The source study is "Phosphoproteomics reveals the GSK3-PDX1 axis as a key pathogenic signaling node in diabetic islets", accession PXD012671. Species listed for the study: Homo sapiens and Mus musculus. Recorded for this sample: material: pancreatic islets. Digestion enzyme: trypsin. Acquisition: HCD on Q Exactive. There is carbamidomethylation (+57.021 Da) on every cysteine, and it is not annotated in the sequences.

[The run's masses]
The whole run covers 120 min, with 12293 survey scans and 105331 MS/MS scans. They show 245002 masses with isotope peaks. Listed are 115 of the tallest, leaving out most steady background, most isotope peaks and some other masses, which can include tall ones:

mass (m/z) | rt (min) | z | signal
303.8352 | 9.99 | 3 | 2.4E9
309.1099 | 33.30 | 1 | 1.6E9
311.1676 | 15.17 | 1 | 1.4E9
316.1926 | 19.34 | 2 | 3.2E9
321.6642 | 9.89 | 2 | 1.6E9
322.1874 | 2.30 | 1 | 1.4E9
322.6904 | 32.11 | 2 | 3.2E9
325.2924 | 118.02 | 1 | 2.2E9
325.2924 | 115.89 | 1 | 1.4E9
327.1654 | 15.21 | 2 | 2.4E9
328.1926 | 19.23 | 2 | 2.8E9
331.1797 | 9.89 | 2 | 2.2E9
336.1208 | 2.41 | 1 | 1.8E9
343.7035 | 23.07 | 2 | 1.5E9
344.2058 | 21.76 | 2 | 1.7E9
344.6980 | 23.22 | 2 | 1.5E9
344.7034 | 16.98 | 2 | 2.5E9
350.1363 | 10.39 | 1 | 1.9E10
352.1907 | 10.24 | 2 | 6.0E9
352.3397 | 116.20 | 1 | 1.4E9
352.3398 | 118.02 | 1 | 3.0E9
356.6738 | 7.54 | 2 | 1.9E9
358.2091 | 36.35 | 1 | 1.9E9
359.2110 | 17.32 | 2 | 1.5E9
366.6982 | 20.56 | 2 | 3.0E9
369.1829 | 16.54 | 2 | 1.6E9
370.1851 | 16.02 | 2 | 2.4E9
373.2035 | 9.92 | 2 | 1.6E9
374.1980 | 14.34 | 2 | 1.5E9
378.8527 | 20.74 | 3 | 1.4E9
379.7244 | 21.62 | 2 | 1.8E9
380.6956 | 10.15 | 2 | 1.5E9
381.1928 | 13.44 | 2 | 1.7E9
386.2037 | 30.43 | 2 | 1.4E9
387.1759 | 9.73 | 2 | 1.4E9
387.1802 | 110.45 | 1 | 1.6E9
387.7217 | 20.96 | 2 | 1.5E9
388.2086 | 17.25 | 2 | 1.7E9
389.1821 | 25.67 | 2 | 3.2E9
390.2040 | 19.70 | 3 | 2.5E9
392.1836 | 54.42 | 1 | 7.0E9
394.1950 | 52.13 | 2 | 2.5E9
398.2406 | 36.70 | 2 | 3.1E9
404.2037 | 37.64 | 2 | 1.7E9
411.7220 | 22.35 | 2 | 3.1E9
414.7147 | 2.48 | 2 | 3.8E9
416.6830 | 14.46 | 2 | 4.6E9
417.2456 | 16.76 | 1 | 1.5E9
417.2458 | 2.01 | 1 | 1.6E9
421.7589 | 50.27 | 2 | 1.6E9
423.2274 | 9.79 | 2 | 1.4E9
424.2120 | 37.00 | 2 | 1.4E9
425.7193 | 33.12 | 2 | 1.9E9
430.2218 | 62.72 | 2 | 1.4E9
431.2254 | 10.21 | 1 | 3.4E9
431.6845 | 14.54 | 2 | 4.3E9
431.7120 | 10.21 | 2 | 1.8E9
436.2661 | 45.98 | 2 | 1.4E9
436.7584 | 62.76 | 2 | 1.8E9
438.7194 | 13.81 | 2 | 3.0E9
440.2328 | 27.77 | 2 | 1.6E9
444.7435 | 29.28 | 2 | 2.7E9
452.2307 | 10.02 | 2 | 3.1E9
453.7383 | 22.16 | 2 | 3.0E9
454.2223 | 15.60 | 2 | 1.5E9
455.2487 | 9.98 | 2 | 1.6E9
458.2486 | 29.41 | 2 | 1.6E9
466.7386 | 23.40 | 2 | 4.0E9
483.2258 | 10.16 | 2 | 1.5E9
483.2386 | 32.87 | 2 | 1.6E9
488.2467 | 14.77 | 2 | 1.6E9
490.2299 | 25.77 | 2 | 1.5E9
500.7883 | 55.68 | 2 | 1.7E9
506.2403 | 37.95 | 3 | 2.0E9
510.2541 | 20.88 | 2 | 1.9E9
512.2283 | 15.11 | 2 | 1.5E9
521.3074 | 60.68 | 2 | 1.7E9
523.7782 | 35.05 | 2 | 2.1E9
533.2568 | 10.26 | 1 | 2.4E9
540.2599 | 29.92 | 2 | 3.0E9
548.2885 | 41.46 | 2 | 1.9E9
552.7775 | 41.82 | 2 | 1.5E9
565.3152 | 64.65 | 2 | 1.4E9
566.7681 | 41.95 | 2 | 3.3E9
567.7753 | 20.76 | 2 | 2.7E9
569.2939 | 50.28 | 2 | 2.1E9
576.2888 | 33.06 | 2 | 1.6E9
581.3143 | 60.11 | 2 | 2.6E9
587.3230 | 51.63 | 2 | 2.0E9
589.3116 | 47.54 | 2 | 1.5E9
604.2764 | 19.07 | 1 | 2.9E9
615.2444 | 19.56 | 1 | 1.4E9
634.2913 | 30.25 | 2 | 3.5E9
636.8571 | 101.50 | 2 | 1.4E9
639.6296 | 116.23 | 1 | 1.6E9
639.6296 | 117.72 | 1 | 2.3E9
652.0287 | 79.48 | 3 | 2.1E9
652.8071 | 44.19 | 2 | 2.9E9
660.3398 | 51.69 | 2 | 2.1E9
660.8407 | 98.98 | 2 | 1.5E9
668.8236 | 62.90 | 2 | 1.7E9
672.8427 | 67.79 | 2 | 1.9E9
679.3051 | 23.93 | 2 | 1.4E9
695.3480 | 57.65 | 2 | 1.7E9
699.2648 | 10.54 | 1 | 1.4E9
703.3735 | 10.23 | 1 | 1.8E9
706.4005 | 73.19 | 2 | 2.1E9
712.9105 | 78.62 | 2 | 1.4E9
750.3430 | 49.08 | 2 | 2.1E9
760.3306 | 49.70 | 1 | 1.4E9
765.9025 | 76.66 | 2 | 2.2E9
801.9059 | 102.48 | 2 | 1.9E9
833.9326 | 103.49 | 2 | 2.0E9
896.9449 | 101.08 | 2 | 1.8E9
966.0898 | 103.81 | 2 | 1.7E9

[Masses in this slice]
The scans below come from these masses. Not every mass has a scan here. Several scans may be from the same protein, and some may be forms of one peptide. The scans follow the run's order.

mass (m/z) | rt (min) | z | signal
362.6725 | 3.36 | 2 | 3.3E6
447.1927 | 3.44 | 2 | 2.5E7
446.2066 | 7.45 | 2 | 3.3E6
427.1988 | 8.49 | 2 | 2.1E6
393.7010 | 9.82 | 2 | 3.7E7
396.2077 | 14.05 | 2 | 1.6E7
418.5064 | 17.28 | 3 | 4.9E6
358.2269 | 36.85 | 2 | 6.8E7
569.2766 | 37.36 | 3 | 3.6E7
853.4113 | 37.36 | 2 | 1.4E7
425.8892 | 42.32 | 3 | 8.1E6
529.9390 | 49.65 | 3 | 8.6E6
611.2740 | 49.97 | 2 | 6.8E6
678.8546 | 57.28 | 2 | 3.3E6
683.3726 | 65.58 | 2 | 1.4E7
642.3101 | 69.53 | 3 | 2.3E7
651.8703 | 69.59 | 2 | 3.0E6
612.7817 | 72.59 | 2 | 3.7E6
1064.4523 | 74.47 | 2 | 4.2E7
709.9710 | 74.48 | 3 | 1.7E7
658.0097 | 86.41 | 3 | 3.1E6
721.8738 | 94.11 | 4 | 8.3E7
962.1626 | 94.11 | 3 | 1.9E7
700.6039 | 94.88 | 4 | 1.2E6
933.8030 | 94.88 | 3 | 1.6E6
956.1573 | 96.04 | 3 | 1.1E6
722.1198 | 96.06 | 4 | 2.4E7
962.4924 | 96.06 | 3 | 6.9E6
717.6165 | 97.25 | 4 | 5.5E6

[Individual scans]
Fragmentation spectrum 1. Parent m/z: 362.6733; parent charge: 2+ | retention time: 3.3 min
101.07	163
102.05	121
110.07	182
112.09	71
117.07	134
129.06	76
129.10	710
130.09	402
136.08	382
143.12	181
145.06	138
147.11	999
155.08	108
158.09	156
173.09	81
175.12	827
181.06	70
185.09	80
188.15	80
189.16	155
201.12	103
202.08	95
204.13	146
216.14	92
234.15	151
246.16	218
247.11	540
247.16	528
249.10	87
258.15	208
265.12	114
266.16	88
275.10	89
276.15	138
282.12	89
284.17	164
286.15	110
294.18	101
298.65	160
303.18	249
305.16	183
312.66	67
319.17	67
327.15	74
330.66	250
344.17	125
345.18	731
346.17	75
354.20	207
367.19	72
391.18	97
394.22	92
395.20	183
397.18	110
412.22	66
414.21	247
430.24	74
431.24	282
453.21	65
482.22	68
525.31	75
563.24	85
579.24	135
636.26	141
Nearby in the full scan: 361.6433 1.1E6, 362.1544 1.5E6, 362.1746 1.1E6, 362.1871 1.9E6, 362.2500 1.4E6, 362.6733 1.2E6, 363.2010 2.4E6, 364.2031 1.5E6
Peptide candidates: no reliable match

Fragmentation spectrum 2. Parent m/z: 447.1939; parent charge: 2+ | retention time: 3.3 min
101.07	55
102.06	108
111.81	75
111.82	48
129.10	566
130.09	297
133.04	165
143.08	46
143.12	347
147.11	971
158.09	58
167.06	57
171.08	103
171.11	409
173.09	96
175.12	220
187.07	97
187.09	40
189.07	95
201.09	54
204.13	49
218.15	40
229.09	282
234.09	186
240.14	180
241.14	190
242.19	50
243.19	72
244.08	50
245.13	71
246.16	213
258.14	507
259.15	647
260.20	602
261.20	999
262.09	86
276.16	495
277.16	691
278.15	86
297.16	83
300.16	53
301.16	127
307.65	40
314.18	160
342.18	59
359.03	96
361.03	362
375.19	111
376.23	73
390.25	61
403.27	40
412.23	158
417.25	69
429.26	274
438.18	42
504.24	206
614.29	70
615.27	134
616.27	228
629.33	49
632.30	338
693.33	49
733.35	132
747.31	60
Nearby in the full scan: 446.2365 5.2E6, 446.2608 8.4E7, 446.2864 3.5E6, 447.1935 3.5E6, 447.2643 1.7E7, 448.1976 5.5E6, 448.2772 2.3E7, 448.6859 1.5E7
Peptide candidates:
- CTQEEAR (confidence 99%)
What each peak is:
632.30: y5
175.12: y1
246.16: y2
504.24: y4
234.09: a2
133.04: a1
615.27: y5-17
733.35: y6
375.19: y3
102.06: imm E
262.09: b2
614.29: y5-18
158.09: y1-17
101.07: imm Q
244.08: b2-18
438.18: precursor-18^2
307.65: y5-18^2

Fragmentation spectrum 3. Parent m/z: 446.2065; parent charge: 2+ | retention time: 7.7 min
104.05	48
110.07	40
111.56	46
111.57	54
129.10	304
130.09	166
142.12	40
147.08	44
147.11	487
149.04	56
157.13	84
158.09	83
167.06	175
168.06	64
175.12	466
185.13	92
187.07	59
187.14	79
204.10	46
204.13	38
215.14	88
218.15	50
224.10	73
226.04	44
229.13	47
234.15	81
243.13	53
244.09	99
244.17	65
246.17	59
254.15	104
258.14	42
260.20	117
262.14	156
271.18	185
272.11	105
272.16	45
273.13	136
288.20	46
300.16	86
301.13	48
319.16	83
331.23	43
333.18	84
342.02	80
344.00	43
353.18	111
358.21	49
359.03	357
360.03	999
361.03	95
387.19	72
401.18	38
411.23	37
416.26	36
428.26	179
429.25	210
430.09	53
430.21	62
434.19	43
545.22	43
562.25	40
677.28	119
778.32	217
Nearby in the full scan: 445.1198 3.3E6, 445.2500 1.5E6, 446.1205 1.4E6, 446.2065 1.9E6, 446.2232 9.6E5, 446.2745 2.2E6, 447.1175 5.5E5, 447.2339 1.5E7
Peptide candidates:
- ITDQDGDK (confidence 99%)
What each peak is:
147.11: y1
129.10: y1-18
778.32: y7
130.09: y1-17
262.14: y2
677.28: y6
215.14: b2
319.16: y3
187.14: a2
434.19: y4
545.22: y5-17
562.25: y5

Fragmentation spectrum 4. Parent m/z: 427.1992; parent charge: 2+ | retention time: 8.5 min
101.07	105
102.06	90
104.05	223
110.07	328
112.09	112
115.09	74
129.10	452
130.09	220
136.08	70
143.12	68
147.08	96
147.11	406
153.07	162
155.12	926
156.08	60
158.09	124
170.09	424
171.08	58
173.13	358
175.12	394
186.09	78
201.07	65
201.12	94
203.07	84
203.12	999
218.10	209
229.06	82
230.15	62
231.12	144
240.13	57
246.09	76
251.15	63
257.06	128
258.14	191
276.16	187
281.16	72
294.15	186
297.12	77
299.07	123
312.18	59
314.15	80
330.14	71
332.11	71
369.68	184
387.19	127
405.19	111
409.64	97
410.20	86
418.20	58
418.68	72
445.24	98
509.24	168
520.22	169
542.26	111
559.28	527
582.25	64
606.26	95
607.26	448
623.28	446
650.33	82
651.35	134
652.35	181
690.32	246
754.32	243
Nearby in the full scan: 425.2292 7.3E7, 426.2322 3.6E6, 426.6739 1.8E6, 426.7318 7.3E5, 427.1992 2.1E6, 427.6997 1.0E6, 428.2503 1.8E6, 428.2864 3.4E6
Peptide candidates:
- VMNSQM[+15.9949]K (confidence 98%)
What each peak is:
203.12: a2
559.28: y5-64
129.10: y1-18
623.28: y5
147.11: y1
690.32: y6-64
754.32: y6
104.05: imm M
130.09: y1-17
294.15: y2
509.24: y4
231.12: b2
101.07: imm Q
445.24: y4-64
606.26: y5-17
330.14: int(NSQ)
230.15: y2-64

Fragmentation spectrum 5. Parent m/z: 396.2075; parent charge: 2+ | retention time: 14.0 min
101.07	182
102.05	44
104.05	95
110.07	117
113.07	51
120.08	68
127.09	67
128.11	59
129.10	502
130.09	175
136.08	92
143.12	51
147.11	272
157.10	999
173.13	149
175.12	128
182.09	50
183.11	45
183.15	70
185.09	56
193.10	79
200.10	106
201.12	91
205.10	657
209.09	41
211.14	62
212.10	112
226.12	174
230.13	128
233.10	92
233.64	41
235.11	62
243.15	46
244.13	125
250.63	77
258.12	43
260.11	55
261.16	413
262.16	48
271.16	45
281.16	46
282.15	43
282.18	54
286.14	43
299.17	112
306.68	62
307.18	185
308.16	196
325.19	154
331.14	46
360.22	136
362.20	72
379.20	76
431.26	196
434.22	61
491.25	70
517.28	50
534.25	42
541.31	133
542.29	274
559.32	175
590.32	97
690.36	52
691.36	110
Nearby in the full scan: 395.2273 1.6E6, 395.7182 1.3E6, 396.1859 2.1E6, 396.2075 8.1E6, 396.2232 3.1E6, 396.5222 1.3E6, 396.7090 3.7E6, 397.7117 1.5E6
Peptide candidates:
- TMQAVNK (confidence 99%)
What each peak is:
205.10: a2
129.10: y1-18
261.16: y2
542.29: y5-17
147.11: y1
431.26: y4
101.07: imm Q
130.09: y1-17
559.32: y5
360.22: y3
244.13: y2-17
299.17: int(QAV)
104.05: imm M
233.10: b2
690.36: y6
243.15: y2-18

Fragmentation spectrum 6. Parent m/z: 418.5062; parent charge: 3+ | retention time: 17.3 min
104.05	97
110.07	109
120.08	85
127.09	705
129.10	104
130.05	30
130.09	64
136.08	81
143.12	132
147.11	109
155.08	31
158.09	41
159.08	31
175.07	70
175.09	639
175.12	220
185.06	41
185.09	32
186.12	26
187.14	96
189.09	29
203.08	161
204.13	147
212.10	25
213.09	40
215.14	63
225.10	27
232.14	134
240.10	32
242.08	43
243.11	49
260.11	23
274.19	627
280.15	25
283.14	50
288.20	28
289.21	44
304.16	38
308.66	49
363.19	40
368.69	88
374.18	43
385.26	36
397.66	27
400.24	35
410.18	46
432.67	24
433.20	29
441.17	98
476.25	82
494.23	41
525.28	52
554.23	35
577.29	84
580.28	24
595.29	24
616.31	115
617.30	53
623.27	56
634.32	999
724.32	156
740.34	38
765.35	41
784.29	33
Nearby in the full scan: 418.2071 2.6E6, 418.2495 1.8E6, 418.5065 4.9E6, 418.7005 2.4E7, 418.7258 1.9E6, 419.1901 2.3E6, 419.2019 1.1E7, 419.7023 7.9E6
Peptide candidates:
- DSGIPDSDHSHS (confidence 90%)
What each peak is:
110.07: imm H
441.17: y8^2
175.07: a2
243.11: y2
242.08: b3-18
185.06: b2-18
784.29: y7
225.10: y2-18

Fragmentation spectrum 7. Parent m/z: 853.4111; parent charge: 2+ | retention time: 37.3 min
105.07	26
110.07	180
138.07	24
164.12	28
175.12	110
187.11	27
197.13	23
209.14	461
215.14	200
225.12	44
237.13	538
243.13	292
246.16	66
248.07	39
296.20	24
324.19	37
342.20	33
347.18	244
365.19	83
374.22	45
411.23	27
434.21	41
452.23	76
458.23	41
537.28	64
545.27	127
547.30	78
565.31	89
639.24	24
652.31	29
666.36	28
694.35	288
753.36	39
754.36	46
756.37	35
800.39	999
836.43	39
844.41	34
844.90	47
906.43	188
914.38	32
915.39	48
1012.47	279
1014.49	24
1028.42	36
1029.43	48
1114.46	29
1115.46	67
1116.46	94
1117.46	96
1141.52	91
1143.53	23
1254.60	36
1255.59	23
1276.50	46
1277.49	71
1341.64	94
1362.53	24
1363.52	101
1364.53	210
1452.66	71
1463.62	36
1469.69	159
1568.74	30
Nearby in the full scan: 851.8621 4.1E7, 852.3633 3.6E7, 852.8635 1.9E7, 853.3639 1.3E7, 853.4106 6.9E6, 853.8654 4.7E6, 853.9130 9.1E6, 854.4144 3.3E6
Peptide candidates:
- HVQSLEPDPGTPGSER (confidence 99%)
What each peak is:
800.39: y8
237.13: b2
209.14: a2
694.35: b6
1012.47: y10
347.18: b3-18
906.43: b8
110.07: imm H
1469.69: y14
545.27: y5
175.12: y1
1341.64: y13
1141.52: y11
565.31: b5
365.19: b3
547.30: b5-18
452.23: b4
1452.66: y14-17
844.90: precursor-17^2
434.21: b4-18
458.23: int(QSLE)
1254.60: y12
844.41: precursor-18^2
1568.74: y15
666.36: a6
Likely also present: ELVSCSNCTDYQAR/2 at m/z 851.86, with b2 243.13, y2 246.16, b3 342.20, y3 374.22, y4 537.28, y5 652.31, y6 753.36, y9 1114.46

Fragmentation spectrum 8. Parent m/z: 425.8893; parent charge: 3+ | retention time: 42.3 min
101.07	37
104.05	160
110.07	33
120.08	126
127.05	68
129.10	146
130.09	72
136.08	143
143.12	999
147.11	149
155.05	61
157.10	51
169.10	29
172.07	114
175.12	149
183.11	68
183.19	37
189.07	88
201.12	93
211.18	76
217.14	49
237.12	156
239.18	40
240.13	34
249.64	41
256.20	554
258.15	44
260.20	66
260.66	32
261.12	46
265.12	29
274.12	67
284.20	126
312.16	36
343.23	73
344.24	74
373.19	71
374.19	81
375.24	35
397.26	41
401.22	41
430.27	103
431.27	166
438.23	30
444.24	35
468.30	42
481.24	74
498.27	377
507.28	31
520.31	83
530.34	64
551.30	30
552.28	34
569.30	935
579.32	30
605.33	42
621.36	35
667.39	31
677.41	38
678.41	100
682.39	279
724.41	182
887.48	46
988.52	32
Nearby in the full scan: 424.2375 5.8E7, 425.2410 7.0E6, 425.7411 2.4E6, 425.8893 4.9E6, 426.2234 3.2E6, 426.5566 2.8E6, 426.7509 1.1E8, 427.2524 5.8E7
Peptide candidates:
- MGVTYGAQAHLK (confidence 99%)
What each peak is:
724.41: y7
104.05: imm M
147.11: y1
129.10: y1-18
136.08: imm Y
189.07: b2
130.09: y1-17
260.20: y2
887.48: y8
468.30: y4
397.26: y3
101.07: imm Q
444.24: y8^2
110.07: imm H
988.52: y9
667.39: y6
579.32: y5-17

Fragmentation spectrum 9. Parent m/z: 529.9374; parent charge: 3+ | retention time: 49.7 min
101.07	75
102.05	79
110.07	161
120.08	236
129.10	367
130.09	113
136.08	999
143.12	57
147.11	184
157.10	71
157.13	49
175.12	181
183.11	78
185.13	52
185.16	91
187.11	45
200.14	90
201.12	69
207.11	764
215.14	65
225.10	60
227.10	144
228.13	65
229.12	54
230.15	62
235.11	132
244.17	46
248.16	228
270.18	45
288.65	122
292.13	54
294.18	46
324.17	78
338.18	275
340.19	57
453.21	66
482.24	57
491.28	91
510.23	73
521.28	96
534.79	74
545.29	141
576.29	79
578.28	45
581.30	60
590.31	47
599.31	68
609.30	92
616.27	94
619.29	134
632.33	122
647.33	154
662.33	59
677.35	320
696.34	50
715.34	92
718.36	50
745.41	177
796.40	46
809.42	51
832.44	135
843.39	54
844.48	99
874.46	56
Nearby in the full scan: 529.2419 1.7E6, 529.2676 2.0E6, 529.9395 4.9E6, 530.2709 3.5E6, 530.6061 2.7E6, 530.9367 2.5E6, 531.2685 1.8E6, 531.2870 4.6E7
Peptide candidates:
- AYGVESHVLSPAETK (confidence 99%)
What each peak is:
136.08: imm Y
207.11: a2
129.10: y1-18
677.35: y13^2
248.16: y2
147.11: y1
745.41: y7
110.07: imm H
545.29: y5
235.11: b2
632.33: y6
130.09: y1-17
844.48: y8
102.05: imm E
324.17: int(SHV)
183.11: int(LS-18)
534.79: y10^2
157.10: int(GV)
201.12: int(LS)
599.31: y11^2
453.21: int(VESH)
230.15: y2-18
225.10: int(SH)
229.12: int(VE)
843.39: b8
292.13: b3
590.31: y11-18^2

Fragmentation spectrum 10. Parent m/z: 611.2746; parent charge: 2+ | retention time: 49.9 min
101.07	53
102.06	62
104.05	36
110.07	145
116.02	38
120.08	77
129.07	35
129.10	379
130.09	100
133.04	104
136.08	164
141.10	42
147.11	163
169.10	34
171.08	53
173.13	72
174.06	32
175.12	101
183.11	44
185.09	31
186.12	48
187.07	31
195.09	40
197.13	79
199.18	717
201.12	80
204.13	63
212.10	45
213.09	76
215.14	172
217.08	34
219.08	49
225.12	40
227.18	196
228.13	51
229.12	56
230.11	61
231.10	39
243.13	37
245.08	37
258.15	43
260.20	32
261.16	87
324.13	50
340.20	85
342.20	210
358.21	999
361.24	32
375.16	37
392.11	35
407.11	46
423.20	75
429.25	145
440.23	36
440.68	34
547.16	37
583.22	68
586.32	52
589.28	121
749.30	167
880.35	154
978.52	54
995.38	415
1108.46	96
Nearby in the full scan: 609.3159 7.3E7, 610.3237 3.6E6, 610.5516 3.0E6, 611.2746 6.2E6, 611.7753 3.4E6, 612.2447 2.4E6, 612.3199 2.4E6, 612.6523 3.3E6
Peptide candidates:
- ILDMCCAPGGK (confidence 99%)
What each peak is:
358.21: y4
199.18: a2
995.38: y9
129.10: y1-18
342.20: b3
227.18: b2
147.11: y1
880.35: y8
429.25: y5
589.28: y6
133.04: imm C(cam)
130.09: y1-17
1108.46: y10
261.16: y3
340.20: y4-18
201.12: int(LD-28)
204.13: y2
229.12: int(LD)
186.12: y2-18
407.11: int(DMC)
212.10: int(PGG)
141.10: int(AP-28)
375.16: y7^2
104.05: imm M
392.11: int(CCA)
440.68: y8^2
169.10: int(AP)

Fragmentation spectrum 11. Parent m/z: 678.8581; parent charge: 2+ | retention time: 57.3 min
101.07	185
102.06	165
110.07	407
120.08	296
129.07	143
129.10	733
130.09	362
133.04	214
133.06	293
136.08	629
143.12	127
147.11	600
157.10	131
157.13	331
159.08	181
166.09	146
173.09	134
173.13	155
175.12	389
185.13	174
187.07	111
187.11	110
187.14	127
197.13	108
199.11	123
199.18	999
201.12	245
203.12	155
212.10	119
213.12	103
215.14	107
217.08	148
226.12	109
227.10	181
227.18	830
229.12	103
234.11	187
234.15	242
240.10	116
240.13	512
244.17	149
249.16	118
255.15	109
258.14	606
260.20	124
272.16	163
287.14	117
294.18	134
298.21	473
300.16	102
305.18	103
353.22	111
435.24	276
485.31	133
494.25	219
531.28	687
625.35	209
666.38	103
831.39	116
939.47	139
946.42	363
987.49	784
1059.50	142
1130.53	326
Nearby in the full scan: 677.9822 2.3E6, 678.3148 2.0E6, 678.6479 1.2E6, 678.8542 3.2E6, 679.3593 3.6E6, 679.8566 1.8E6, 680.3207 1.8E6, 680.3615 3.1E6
Peptide candidates:
- LIAIN[+0.9840]ANDPEASK (confidence 95%)
What each peak is:
199.18: a2
227.18: b2
129.10: y1-18
531.28: y5
147.11: y1
298.21: b3
946.42: y9
130.09: y1-17
1130.53: y11
234.15: y2
102.06: imm E
1059.50: y10
831.39: y8
305.18: y3
300.16: int(AIN[+0.9840])

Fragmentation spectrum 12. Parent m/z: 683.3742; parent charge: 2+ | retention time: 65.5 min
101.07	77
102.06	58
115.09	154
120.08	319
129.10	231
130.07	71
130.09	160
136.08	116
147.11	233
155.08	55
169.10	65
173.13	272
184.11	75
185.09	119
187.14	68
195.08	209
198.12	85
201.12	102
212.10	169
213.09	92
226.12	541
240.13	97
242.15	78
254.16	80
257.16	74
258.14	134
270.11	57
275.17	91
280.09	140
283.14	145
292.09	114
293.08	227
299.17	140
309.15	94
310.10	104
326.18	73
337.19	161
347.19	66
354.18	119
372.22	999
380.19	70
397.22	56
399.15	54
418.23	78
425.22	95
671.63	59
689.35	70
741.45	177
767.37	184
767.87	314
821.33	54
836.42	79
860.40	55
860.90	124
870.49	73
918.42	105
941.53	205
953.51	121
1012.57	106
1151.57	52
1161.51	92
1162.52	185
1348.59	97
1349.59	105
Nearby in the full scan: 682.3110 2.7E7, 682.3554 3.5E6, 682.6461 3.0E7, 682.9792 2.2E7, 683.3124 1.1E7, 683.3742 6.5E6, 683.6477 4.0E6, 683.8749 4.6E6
Peptide candidates:
- AGGPAAAEPLLAAEK (confidence 99%)
What each peak is:
147.11: y1
129.10: y1-18
941.53: y9
741.45: y7
130.09: y1-17
283.14: b4
258.14: y2-18
354.18: b5
1012.57: y10
425.22: b6
418.23: y4
101.07: a2
870.49: y8
326.18: a5
347.19: y3
102.06: imm E
397.22: a6

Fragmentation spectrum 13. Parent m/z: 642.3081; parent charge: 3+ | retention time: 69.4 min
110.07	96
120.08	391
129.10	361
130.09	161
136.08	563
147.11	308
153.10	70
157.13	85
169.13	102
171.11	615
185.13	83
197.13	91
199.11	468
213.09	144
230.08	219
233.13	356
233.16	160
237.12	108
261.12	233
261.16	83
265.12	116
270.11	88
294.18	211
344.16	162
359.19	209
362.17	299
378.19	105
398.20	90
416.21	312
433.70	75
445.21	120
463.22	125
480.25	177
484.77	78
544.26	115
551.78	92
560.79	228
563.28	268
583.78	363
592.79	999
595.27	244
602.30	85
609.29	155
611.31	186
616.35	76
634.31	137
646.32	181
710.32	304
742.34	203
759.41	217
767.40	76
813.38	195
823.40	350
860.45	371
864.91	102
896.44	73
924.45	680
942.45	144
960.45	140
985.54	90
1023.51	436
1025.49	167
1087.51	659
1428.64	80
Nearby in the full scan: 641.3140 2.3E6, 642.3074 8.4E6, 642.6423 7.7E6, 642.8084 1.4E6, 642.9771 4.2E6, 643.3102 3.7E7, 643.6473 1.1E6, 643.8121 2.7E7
Peptide candidates:
- VPDGKPENQFAFN[+0.9840]GEFK (confidence 80%)
What each peak is:
120.08: imm F
583.78: b11-17^2
129.10: y1-18
147.11: y1
595.27: y5
294.18: y2
742.34: y6
813.38: y7
480.25: y4
130.09: y1-17
609.29: y16^3
960.45: y8
463.22: y4-17
169.13: a2
864.91: y15^2
197.13: b2
398.20: int(PDGK)
270.11: int(PDG)
1428.64: y12

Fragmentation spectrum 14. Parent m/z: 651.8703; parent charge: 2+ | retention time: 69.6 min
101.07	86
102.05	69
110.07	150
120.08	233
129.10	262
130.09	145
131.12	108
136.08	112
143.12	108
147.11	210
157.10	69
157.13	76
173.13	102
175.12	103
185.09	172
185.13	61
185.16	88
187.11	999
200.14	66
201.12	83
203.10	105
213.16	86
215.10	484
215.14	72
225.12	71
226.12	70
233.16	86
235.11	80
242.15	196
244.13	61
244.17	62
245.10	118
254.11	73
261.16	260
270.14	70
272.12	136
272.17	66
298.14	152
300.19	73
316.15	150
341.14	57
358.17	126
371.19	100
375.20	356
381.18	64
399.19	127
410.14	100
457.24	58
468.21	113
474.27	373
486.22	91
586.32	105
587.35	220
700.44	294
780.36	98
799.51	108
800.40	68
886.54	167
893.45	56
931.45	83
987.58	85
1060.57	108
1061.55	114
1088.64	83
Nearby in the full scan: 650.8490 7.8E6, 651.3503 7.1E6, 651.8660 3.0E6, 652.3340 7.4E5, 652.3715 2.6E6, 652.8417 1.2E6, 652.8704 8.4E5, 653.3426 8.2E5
Peptide candidates:
- DVTTSVLIVNNK (confidence 99%)
What each peak is:
187.11: a2
215.10: b2
474.27: y4
375.20: y3
700.44: y6
129.10: y1-18
261.16: y2
587.35: y5
147.11: y1
185.09: int(TT-18)
886.54: y8
298.14: b3-18
316.15: b3
130.09: y1-17
399.19: b4-18
358.17: y3-17
799.51: y7
203.10: int(TT)
173.13: int(VT-28)
486.22: b5-18
185.16: int(VL-28)
213.16: int(VL)
987.58: y9
201.12: int(VT)
1088.64: y10
300.19: int(SVL)
244.13: y2-17
457.24: y4-17

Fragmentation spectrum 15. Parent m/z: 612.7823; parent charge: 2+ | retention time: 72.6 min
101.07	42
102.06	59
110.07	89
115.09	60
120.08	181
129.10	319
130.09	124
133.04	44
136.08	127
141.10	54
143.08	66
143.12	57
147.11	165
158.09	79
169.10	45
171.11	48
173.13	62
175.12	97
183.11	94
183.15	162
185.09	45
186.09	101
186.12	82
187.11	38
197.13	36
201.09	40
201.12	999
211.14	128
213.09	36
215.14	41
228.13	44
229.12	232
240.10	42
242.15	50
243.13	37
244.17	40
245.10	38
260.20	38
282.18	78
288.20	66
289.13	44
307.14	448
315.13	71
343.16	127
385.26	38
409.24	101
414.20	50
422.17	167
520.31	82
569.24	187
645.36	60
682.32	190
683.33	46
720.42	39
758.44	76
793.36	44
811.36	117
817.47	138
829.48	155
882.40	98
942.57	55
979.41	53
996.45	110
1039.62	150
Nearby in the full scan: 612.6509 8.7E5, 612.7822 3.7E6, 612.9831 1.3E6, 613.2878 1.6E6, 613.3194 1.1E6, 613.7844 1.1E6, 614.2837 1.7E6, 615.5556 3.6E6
Peptide candidates:
- DLNAELFDCK (confidence 99%)
What each peak is:
201.12: a2
307.14: y2
129.10: y1-18
229.12: b2
682.32: y5
569.24: y4
120.08: imm F
422.17: y3
147.11: y1
343.16: b3
130.09: y1-17
811.36: y6
996.45: y8
186.09: int(NA)
882.40: y7
158.09: int(NA-28)
315.13: int(NAE)
102.06: imm E
414.20: b4
133.04: imm C(cam)
228.13: int(LN)
793.36: y6-18
289.13: y2-18
215.14: int(EL-28)
201.09: int(AE)
243.13: int(EL)

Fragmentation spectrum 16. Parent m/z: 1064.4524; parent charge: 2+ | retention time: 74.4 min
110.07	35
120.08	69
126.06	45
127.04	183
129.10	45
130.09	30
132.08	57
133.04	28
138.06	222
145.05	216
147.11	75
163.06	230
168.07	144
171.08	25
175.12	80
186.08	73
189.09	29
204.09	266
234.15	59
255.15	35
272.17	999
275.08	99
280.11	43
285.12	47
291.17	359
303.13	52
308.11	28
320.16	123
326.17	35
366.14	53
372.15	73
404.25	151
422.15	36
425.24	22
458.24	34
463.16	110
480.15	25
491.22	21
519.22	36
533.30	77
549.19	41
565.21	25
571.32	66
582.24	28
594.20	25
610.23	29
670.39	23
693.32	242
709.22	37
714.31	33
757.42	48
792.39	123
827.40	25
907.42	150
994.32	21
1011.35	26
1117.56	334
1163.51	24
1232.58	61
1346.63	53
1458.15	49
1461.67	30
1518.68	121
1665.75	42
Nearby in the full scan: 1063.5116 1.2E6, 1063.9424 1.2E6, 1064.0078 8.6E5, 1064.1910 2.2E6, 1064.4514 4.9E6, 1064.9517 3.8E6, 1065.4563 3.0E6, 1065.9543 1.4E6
Peptide candidates:
- STNCFGDNDPIDVCEIGSK (confidence 99%)
What each peak is:
291.17: y3
1117.56: y10
693.32: y6
404.25: y4
907.42: y8
792.39: y7
1518.68: y14
463.16: b4
533.30: y5
147.11: y1
120.08: imm F
1232.58: y11
234.15: y2
1346.63: y12
303.13: b3
285.12: b3-18
129.10: y1-18
1665.75: y15
422.15: int(NCF)
326.17: int(DPI)
714.31: int(PIDVCE)
130.09: y1-17
189.09: b2
610.23: b5
133.04: imm C(cam)
582.24: a5
1011.35: b9
171.08: b2-18
480.15: int(CFGD)
425.24: int(PIDV)
994.32: b9-17

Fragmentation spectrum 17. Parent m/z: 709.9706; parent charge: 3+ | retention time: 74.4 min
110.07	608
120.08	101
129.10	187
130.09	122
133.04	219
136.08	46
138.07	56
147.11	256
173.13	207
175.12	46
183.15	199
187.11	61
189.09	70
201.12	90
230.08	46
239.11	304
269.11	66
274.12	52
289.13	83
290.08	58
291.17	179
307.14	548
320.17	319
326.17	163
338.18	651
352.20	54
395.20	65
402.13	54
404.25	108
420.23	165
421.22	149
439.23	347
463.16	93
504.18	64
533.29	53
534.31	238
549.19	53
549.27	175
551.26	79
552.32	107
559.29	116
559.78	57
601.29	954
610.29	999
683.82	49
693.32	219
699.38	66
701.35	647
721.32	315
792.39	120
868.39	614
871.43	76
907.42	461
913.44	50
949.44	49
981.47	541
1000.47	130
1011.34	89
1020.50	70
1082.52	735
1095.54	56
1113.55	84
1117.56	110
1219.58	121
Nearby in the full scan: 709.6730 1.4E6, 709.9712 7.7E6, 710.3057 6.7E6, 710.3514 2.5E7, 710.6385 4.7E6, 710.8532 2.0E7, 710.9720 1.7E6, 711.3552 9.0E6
Same neutral mass as scan 16, in a different charge state and at about the same time. Recurring here: scan 16's y1, y3, y4, y5, y6, y7, y8 and y10.
Peptide candidates:
- STNCFGDNDPIDVCEIGSK (confidence 99%)
What each peak is:
907.42: y8
147.11: y1
693.32: y6
133.04: imm C(cam)
129.10: y1-18
291.17: y3
130.09: y1-17
792.39: y7
559.29: y10^2
1117.56: y10
404.25: y4
120.08: imm F
463.16: b4
1011.34: b9
189.09: b2
1020.50: y9
533.29: y5

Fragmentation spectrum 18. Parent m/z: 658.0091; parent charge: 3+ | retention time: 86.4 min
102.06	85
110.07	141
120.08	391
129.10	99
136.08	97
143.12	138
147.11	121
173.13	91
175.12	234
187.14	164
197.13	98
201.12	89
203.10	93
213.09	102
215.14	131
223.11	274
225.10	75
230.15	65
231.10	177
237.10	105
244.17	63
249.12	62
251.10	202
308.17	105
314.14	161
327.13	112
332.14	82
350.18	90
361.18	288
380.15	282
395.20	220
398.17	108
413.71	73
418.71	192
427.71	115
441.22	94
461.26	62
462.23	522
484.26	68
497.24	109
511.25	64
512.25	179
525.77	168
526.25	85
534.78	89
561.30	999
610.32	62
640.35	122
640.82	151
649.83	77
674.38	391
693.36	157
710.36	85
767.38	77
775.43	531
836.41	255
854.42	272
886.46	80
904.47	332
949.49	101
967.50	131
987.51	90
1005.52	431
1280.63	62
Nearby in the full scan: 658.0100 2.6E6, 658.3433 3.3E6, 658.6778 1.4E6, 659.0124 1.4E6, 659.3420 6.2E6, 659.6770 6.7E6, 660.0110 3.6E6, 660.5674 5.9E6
Peptide candidates:
- LGHSPAFGSITETIVTGER (confidence 99%)
What each peak is:
561.30: y5
775.43: y7
462.23: y4
1005.52: y9
674.38: y6
120.08: imm F
904.47: y8
361.18: y3
223.11: y4-17^2
854.42: b9
836.41: b9-18
175.12: y1
395.20: b4
418.71: b9-18^2
231.10: int(TE)
525.77: b11-18^2
187.14: int(IT-28)
314.14: int(TET-18)
640.82: b13-18^2
110.07: imm H
143.12: a2
215.14: int(IT)
967.50: b10
427.71: b9^2
308.17: b3
213.09: int(TE-18)
949.49: b10-18
197.13: int(IT-18)
203.10: int(TE-28)
173.13: int(SI-28)
987.51: y9-18
201.12: int(SI)
534.78: b11^2
102.06: imm E
710.36: b7
332.14: int(TET)
886.46: y8-18
649.83: b13^2
767.38: b8
225.10: int(HS)
484.26: b10^2
1280.63: b13-18

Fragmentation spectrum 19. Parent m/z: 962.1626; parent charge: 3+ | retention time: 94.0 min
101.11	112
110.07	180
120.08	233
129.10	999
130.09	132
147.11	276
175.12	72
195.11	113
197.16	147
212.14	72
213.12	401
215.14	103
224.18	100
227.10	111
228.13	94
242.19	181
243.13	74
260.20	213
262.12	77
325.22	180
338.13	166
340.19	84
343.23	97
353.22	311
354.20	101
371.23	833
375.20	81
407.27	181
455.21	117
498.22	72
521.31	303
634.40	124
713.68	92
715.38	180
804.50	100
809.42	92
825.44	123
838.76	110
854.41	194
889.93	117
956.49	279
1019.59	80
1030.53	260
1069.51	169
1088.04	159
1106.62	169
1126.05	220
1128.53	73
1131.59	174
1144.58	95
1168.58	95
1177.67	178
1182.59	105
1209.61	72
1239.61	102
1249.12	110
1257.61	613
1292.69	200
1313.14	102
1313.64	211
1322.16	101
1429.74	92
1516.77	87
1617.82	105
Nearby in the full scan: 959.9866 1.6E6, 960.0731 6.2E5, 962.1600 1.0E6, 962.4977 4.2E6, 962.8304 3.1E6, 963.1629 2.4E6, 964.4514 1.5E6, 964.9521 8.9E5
Peptide candidates:
- KIEPELDGSAQVTSHDASTNGLINFIK (confidence 99%)
What each peak is:
129.10: y1-18
371.23: b3
1257.61: y24^2
353.22: b3-18
521.31: y4
956.49: precursor-17^3
147.11: y1
1030.53: y20^2
120.08: imm F
1126.05: b22^2
260.20: y2
1313.64: y25-17^2
1292.69: y12
854.41: b16^2
242.19: b2
407.27: y3
110.07: imm H
715.38: y13^2
1177.67: y11
1106.62: y10
1069.51: b21^2
1088.04: y21^2
130.09: y1-17
634.40: y5
825.44: b7
455.21: int(PELD)
889.93: b17^2
101.11: a1
227.10: int(EP)
838.76: y24^3
1249.12: y24-17^2
1182.59: b23^2
1617.82: y15
215.14: int(IE-28)
1239.61: b24^2
1313.14: b25^2
1322.16: y25^2
354.20: b3-17
804.50: y7
224.18: b2-18
343.23: a3
1144.58: y22^2
1168.58: b11
228.13: int(QV)
1429.74: y13
809.42: y15^2
1516.77: y14
340.19: int(IEP)
375.20: int(INF)
1019.59: y9
262.12: int(NF)
243.13: int(IE)

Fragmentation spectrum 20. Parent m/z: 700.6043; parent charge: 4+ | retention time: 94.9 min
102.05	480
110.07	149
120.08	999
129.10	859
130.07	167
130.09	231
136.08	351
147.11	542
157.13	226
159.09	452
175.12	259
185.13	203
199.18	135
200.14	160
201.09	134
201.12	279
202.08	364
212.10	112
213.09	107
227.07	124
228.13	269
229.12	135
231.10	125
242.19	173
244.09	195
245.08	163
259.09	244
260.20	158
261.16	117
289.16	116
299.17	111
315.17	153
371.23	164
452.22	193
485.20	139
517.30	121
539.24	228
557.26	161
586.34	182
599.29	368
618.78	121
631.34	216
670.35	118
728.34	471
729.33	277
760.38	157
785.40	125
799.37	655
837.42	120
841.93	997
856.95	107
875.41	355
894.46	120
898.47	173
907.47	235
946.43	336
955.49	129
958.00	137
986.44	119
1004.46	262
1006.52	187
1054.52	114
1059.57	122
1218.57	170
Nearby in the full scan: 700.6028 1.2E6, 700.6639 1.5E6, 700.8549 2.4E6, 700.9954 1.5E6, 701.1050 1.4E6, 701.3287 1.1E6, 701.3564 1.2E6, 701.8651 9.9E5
Peptide candidates:
- LKEEIDLLNRDLDDIEDENEQLK (confidence 99%)
What each peak is:
841.93: b14^2
129.10: y1-18
147.11: y1
102.05: imm E
875.41: y7
1004.46: y8
130.09: y1-17
631.34: y5
898.47: b15^2
242.19: b2
371.23: b3
260.20: y2
760.38: y6
517.30: y4
986.44: y8-18
Likely also present: EELNAISGPNEFAEFYNR/3 at m/z 700.66, with y1 175.12, b2 259.09, y2 289.16, y3 452.22, b5 557.26, y4 599.29, y6 799.37

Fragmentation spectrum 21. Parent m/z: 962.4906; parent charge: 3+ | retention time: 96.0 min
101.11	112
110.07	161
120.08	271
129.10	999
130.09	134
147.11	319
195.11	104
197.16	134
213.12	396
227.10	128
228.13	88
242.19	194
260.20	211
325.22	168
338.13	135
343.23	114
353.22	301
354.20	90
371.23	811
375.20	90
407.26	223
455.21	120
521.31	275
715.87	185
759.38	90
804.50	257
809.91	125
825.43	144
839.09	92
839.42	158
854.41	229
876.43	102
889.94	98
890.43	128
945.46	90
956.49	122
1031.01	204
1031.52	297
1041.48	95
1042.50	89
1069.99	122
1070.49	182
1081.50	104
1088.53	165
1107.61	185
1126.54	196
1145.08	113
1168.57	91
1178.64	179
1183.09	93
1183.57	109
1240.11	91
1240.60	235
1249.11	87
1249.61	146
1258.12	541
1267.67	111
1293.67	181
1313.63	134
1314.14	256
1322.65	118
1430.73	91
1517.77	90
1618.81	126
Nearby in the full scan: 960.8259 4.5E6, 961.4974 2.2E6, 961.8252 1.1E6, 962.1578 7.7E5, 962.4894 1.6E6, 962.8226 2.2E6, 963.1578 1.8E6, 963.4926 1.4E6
Relative to scan 19, this peptide measures about 0.98 Da heavier. Shared peaks include scan 19's b11, b16^2, b17^2, y1, y2, y3, y4 and y7. Shifted by that mass, divided by the ion's charge: that scan's b21^2 to 1069.99, b22^2 to 1126.54, b23^2 to 1183.09, b24^2 to 1240.11, b25^2 to 1313.63.
Peptide candidates:
- KIEPELDGSAQVTSHDASTN[+0.9840]GLINFIK (confidence 95%)
What each peak is:
129.10: y1-18
371.23: b3
1258.12: y24^2
147.11: y1
353.22: b3-18
1031.52: y20^2 M+1
521.31: y4
120.08: imm F
804.50: y7
1314.14: y25-17^2
1240.60: b24^2 M+1
854.41: b16^2
407.26: y3
260.20: y2
1031.01: y20^2
1126.54: b22^2
242.19: b2
715.87: y13^2
1107.61: y10
1070.49: b21^2 M+1
1293.67: y12
1178.64: y11
1088.53: y21^2
110.07: imm H
839.42: y24^3 M+1
1249.61: y24-17^2
825.43: b7
1313.63: b25^2
130.09: y1-17
890.43: b17^2 M+1
227.10: int(EP)
1618.81: y15
809.91: y15^2
1069.99: b21^2
956.49: precursor-18^3
455.21: int(PELD)
1322.65: y25^2
343.23: a3
1145.08: y22^2
101.11: a1
1267.67: b12
889.94: b17^2
1041.48: b20^2
1183.09: b23^2
839.09: y24^3
1430.73: y13
1168.57: b11
1240.11: b24^2
354.20: b3-17
1517.77: y14
375.20: int(INF)
759.38: y14^2
228.13: int(QV)
1249.11: y24-18^2

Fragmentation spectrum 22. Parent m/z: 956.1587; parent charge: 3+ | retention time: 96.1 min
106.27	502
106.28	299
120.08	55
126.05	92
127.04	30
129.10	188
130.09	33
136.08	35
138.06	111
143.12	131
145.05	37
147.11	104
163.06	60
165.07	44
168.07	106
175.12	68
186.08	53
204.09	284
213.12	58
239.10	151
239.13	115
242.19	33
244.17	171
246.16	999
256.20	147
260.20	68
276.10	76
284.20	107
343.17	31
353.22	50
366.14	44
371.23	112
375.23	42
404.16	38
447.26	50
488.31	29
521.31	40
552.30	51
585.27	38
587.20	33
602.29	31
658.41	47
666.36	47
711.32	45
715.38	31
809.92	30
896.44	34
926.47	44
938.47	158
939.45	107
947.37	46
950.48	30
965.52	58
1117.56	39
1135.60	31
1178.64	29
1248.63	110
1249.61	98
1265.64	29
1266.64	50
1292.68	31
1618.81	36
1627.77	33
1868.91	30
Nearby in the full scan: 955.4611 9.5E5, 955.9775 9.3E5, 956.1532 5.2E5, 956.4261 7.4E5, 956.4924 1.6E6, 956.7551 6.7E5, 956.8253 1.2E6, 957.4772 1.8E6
Peptide candidates:
- KIEPELD[-18.0106]GSAQVTSHDASTNGLINFIK (confidence 20%)
- KIEPELDGSAQVT[-18.0106]SHDASTNGLINFIK (confidence 5%)
- KIEPELDGSAQVTS[-18.0106]HDASTNGLINFIK (confidence 5%)
- KIEPELDGS[-18.0106]AQVTSHDASTNGLINFIK (confidence 5%)
What each peak is for the first candidate:
129.10: y1-18
371.23: b3
1248.63: y24^2
147.11: y1
260.20: y2
120.08: imm F
353.22: b3-18
521.31: y4
242.19: b2
130.09: y1-17
1292.68: y12
715.38: y13^2
950.48: precursor-17^3

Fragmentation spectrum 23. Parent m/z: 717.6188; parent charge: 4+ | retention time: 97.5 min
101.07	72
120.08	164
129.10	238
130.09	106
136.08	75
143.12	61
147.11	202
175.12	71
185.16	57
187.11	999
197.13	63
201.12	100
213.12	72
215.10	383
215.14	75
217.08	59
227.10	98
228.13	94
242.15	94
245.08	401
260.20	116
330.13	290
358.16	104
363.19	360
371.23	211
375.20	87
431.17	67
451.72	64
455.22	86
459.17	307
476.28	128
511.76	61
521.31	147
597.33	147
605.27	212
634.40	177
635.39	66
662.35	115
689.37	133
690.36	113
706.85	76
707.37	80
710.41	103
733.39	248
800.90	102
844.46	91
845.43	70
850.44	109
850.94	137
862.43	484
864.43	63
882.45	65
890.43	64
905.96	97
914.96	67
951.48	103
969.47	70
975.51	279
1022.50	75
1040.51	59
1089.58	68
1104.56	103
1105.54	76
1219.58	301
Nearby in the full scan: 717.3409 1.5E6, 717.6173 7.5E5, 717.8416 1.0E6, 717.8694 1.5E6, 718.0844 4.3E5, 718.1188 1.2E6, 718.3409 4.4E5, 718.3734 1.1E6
Compared with scan 19, the neutral mass is about 17.02 Da lighter. Recurring here: that scan's b3, y1, y2, y4 and y5. Shifted by that mass, divided by the ion's charge: that scan's y13^2 to 706.85, y15^2 to 800.90.
Peptide candidates:
- KIEPELDGSAQVTSHDASTN[-17.0265]GLINFIK (confidence 65%)
What each peak is:
129.10: y1-18
371.23: b3
147.11: y1
634.40: y5
120.08: imm F
521.31: y4
597.33: b5
850.94: y16^2 M+1
260.20: y2
850.44: y16^2
130.09: y1-17
358.16: int(ELD)
710.41: b6
951.48: b9-18
800.90: y15^2
905.96: y17-17^2
375.20: int(INF)
706.85: y13^2
1022.50: b10-18
101.07: imm Q
969.47: b9
1089.58: y10
882.45: b8
511.76: b10-18^2
1040.51: b10

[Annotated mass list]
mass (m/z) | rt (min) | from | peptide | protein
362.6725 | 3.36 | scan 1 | not assigned | -
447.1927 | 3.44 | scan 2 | CTQEEAR | PPA2
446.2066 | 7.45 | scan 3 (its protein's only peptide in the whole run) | ITDQDGDK | SLC38A1 (rests on one peptide)
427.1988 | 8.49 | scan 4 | VMNSQM[+15.9949]K | CHMP2B
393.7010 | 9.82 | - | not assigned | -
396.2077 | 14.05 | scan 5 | TMQAVNK | CHMP2B
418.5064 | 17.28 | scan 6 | DSGIPDSDHSHS | FLRT3
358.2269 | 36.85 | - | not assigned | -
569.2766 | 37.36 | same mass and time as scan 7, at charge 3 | HVQSLEPDPGTPGSER | ADPRS
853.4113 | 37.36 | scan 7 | HVQSLEPDPGTPGSER | ADPRS
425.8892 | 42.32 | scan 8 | MGVTYGAQAHLK | SARDH
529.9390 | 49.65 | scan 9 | AYGVESHVLSPAETK | SARDH
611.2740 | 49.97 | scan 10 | ILDMCCAPGGK | NOP2
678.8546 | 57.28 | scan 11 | LIAIN[+0.9840]ANDPEASK | PPA2
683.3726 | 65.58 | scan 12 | AGGPAAAEPLLAAEK | SFT2D3
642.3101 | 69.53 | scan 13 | VPDGKPENQFAFN[+0.9840]GEFK (uncertain) | PPA2, if the peptide is right
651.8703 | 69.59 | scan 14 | DVTTSVLIVNNK | GNMT
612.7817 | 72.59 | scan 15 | DLNAELFDCK | FLRT3
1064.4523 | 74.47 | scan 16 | STNCFGDNDPIDVCEIGSK | PPA2
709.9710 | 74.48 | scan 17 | STNCFGDNDPIDVCEIGSK | PPA2
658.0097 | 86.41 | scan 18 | LGHSPAFGSITETIVTGER | FLRT3
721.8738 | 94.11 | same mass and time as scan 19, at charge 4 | KIEPELDGSAQVTSHDASTNGLINFIK | GPI
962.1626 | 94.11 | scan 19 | KIEPELDGSAQVTSHDASTNGLINFIK | GPI
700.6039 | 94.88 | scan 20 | LKEEIDLLNRDLDDIEDENEQLK | PAWR
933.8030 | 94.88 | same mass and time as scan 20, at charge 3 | LKEEIDLLNRDLDDIEDENEQLK | PAWR
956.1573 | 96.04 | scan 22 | KIEPELD[-18.0106]GSAQVTSHDASTNGLINFIK (only a guess) | GPI, if the peptide is right
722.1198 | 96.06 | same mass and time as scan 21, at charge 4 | KIEPELDGSAQVTSHDASTN[+0.9840]GLINFIK | GPI
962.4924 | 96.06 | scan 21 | KIEPELDGSAQVTSHDASTN[+0.9840]GLINFIK | GPI
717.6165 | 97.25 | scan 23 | KIEPELDGSAQVTSHDASTN[-17.0265]GLINFIK (uncertain) | GPI, if the peptide is right

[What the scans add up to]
- Scans 2, 11, 16 and 17: 3 peptides of Inorganic pyrophosphatase 2, mitochondrial (PPA2, Q9H2U2). These scans cover residues 158-176, 204-216 and 302-308 of its 334 residues. Scan 13 may belong here too.
- Scans 4 and 5: 2 peptides of Charged multivesicular body protein 2b (CHMP2B, Q9UQN3). These scans cover residues 91-97 and 108-114 of its 213 residues.
- Scans 6, 15 and 18: 3 peptides of Leucine-rich repeat transmembrane protein FLRT3 (FLRT3, Q9NZU0). These scans cover residues 347-356, 443-461 and 638-649 of its 649 residues.
- Scans 8 and 9: 2 peptides of Sarcosine dehydrogenase, mitochondrial (SARDH, Q9UL12). These scans cover residues 174-188 and 893-904 of its 918 residues.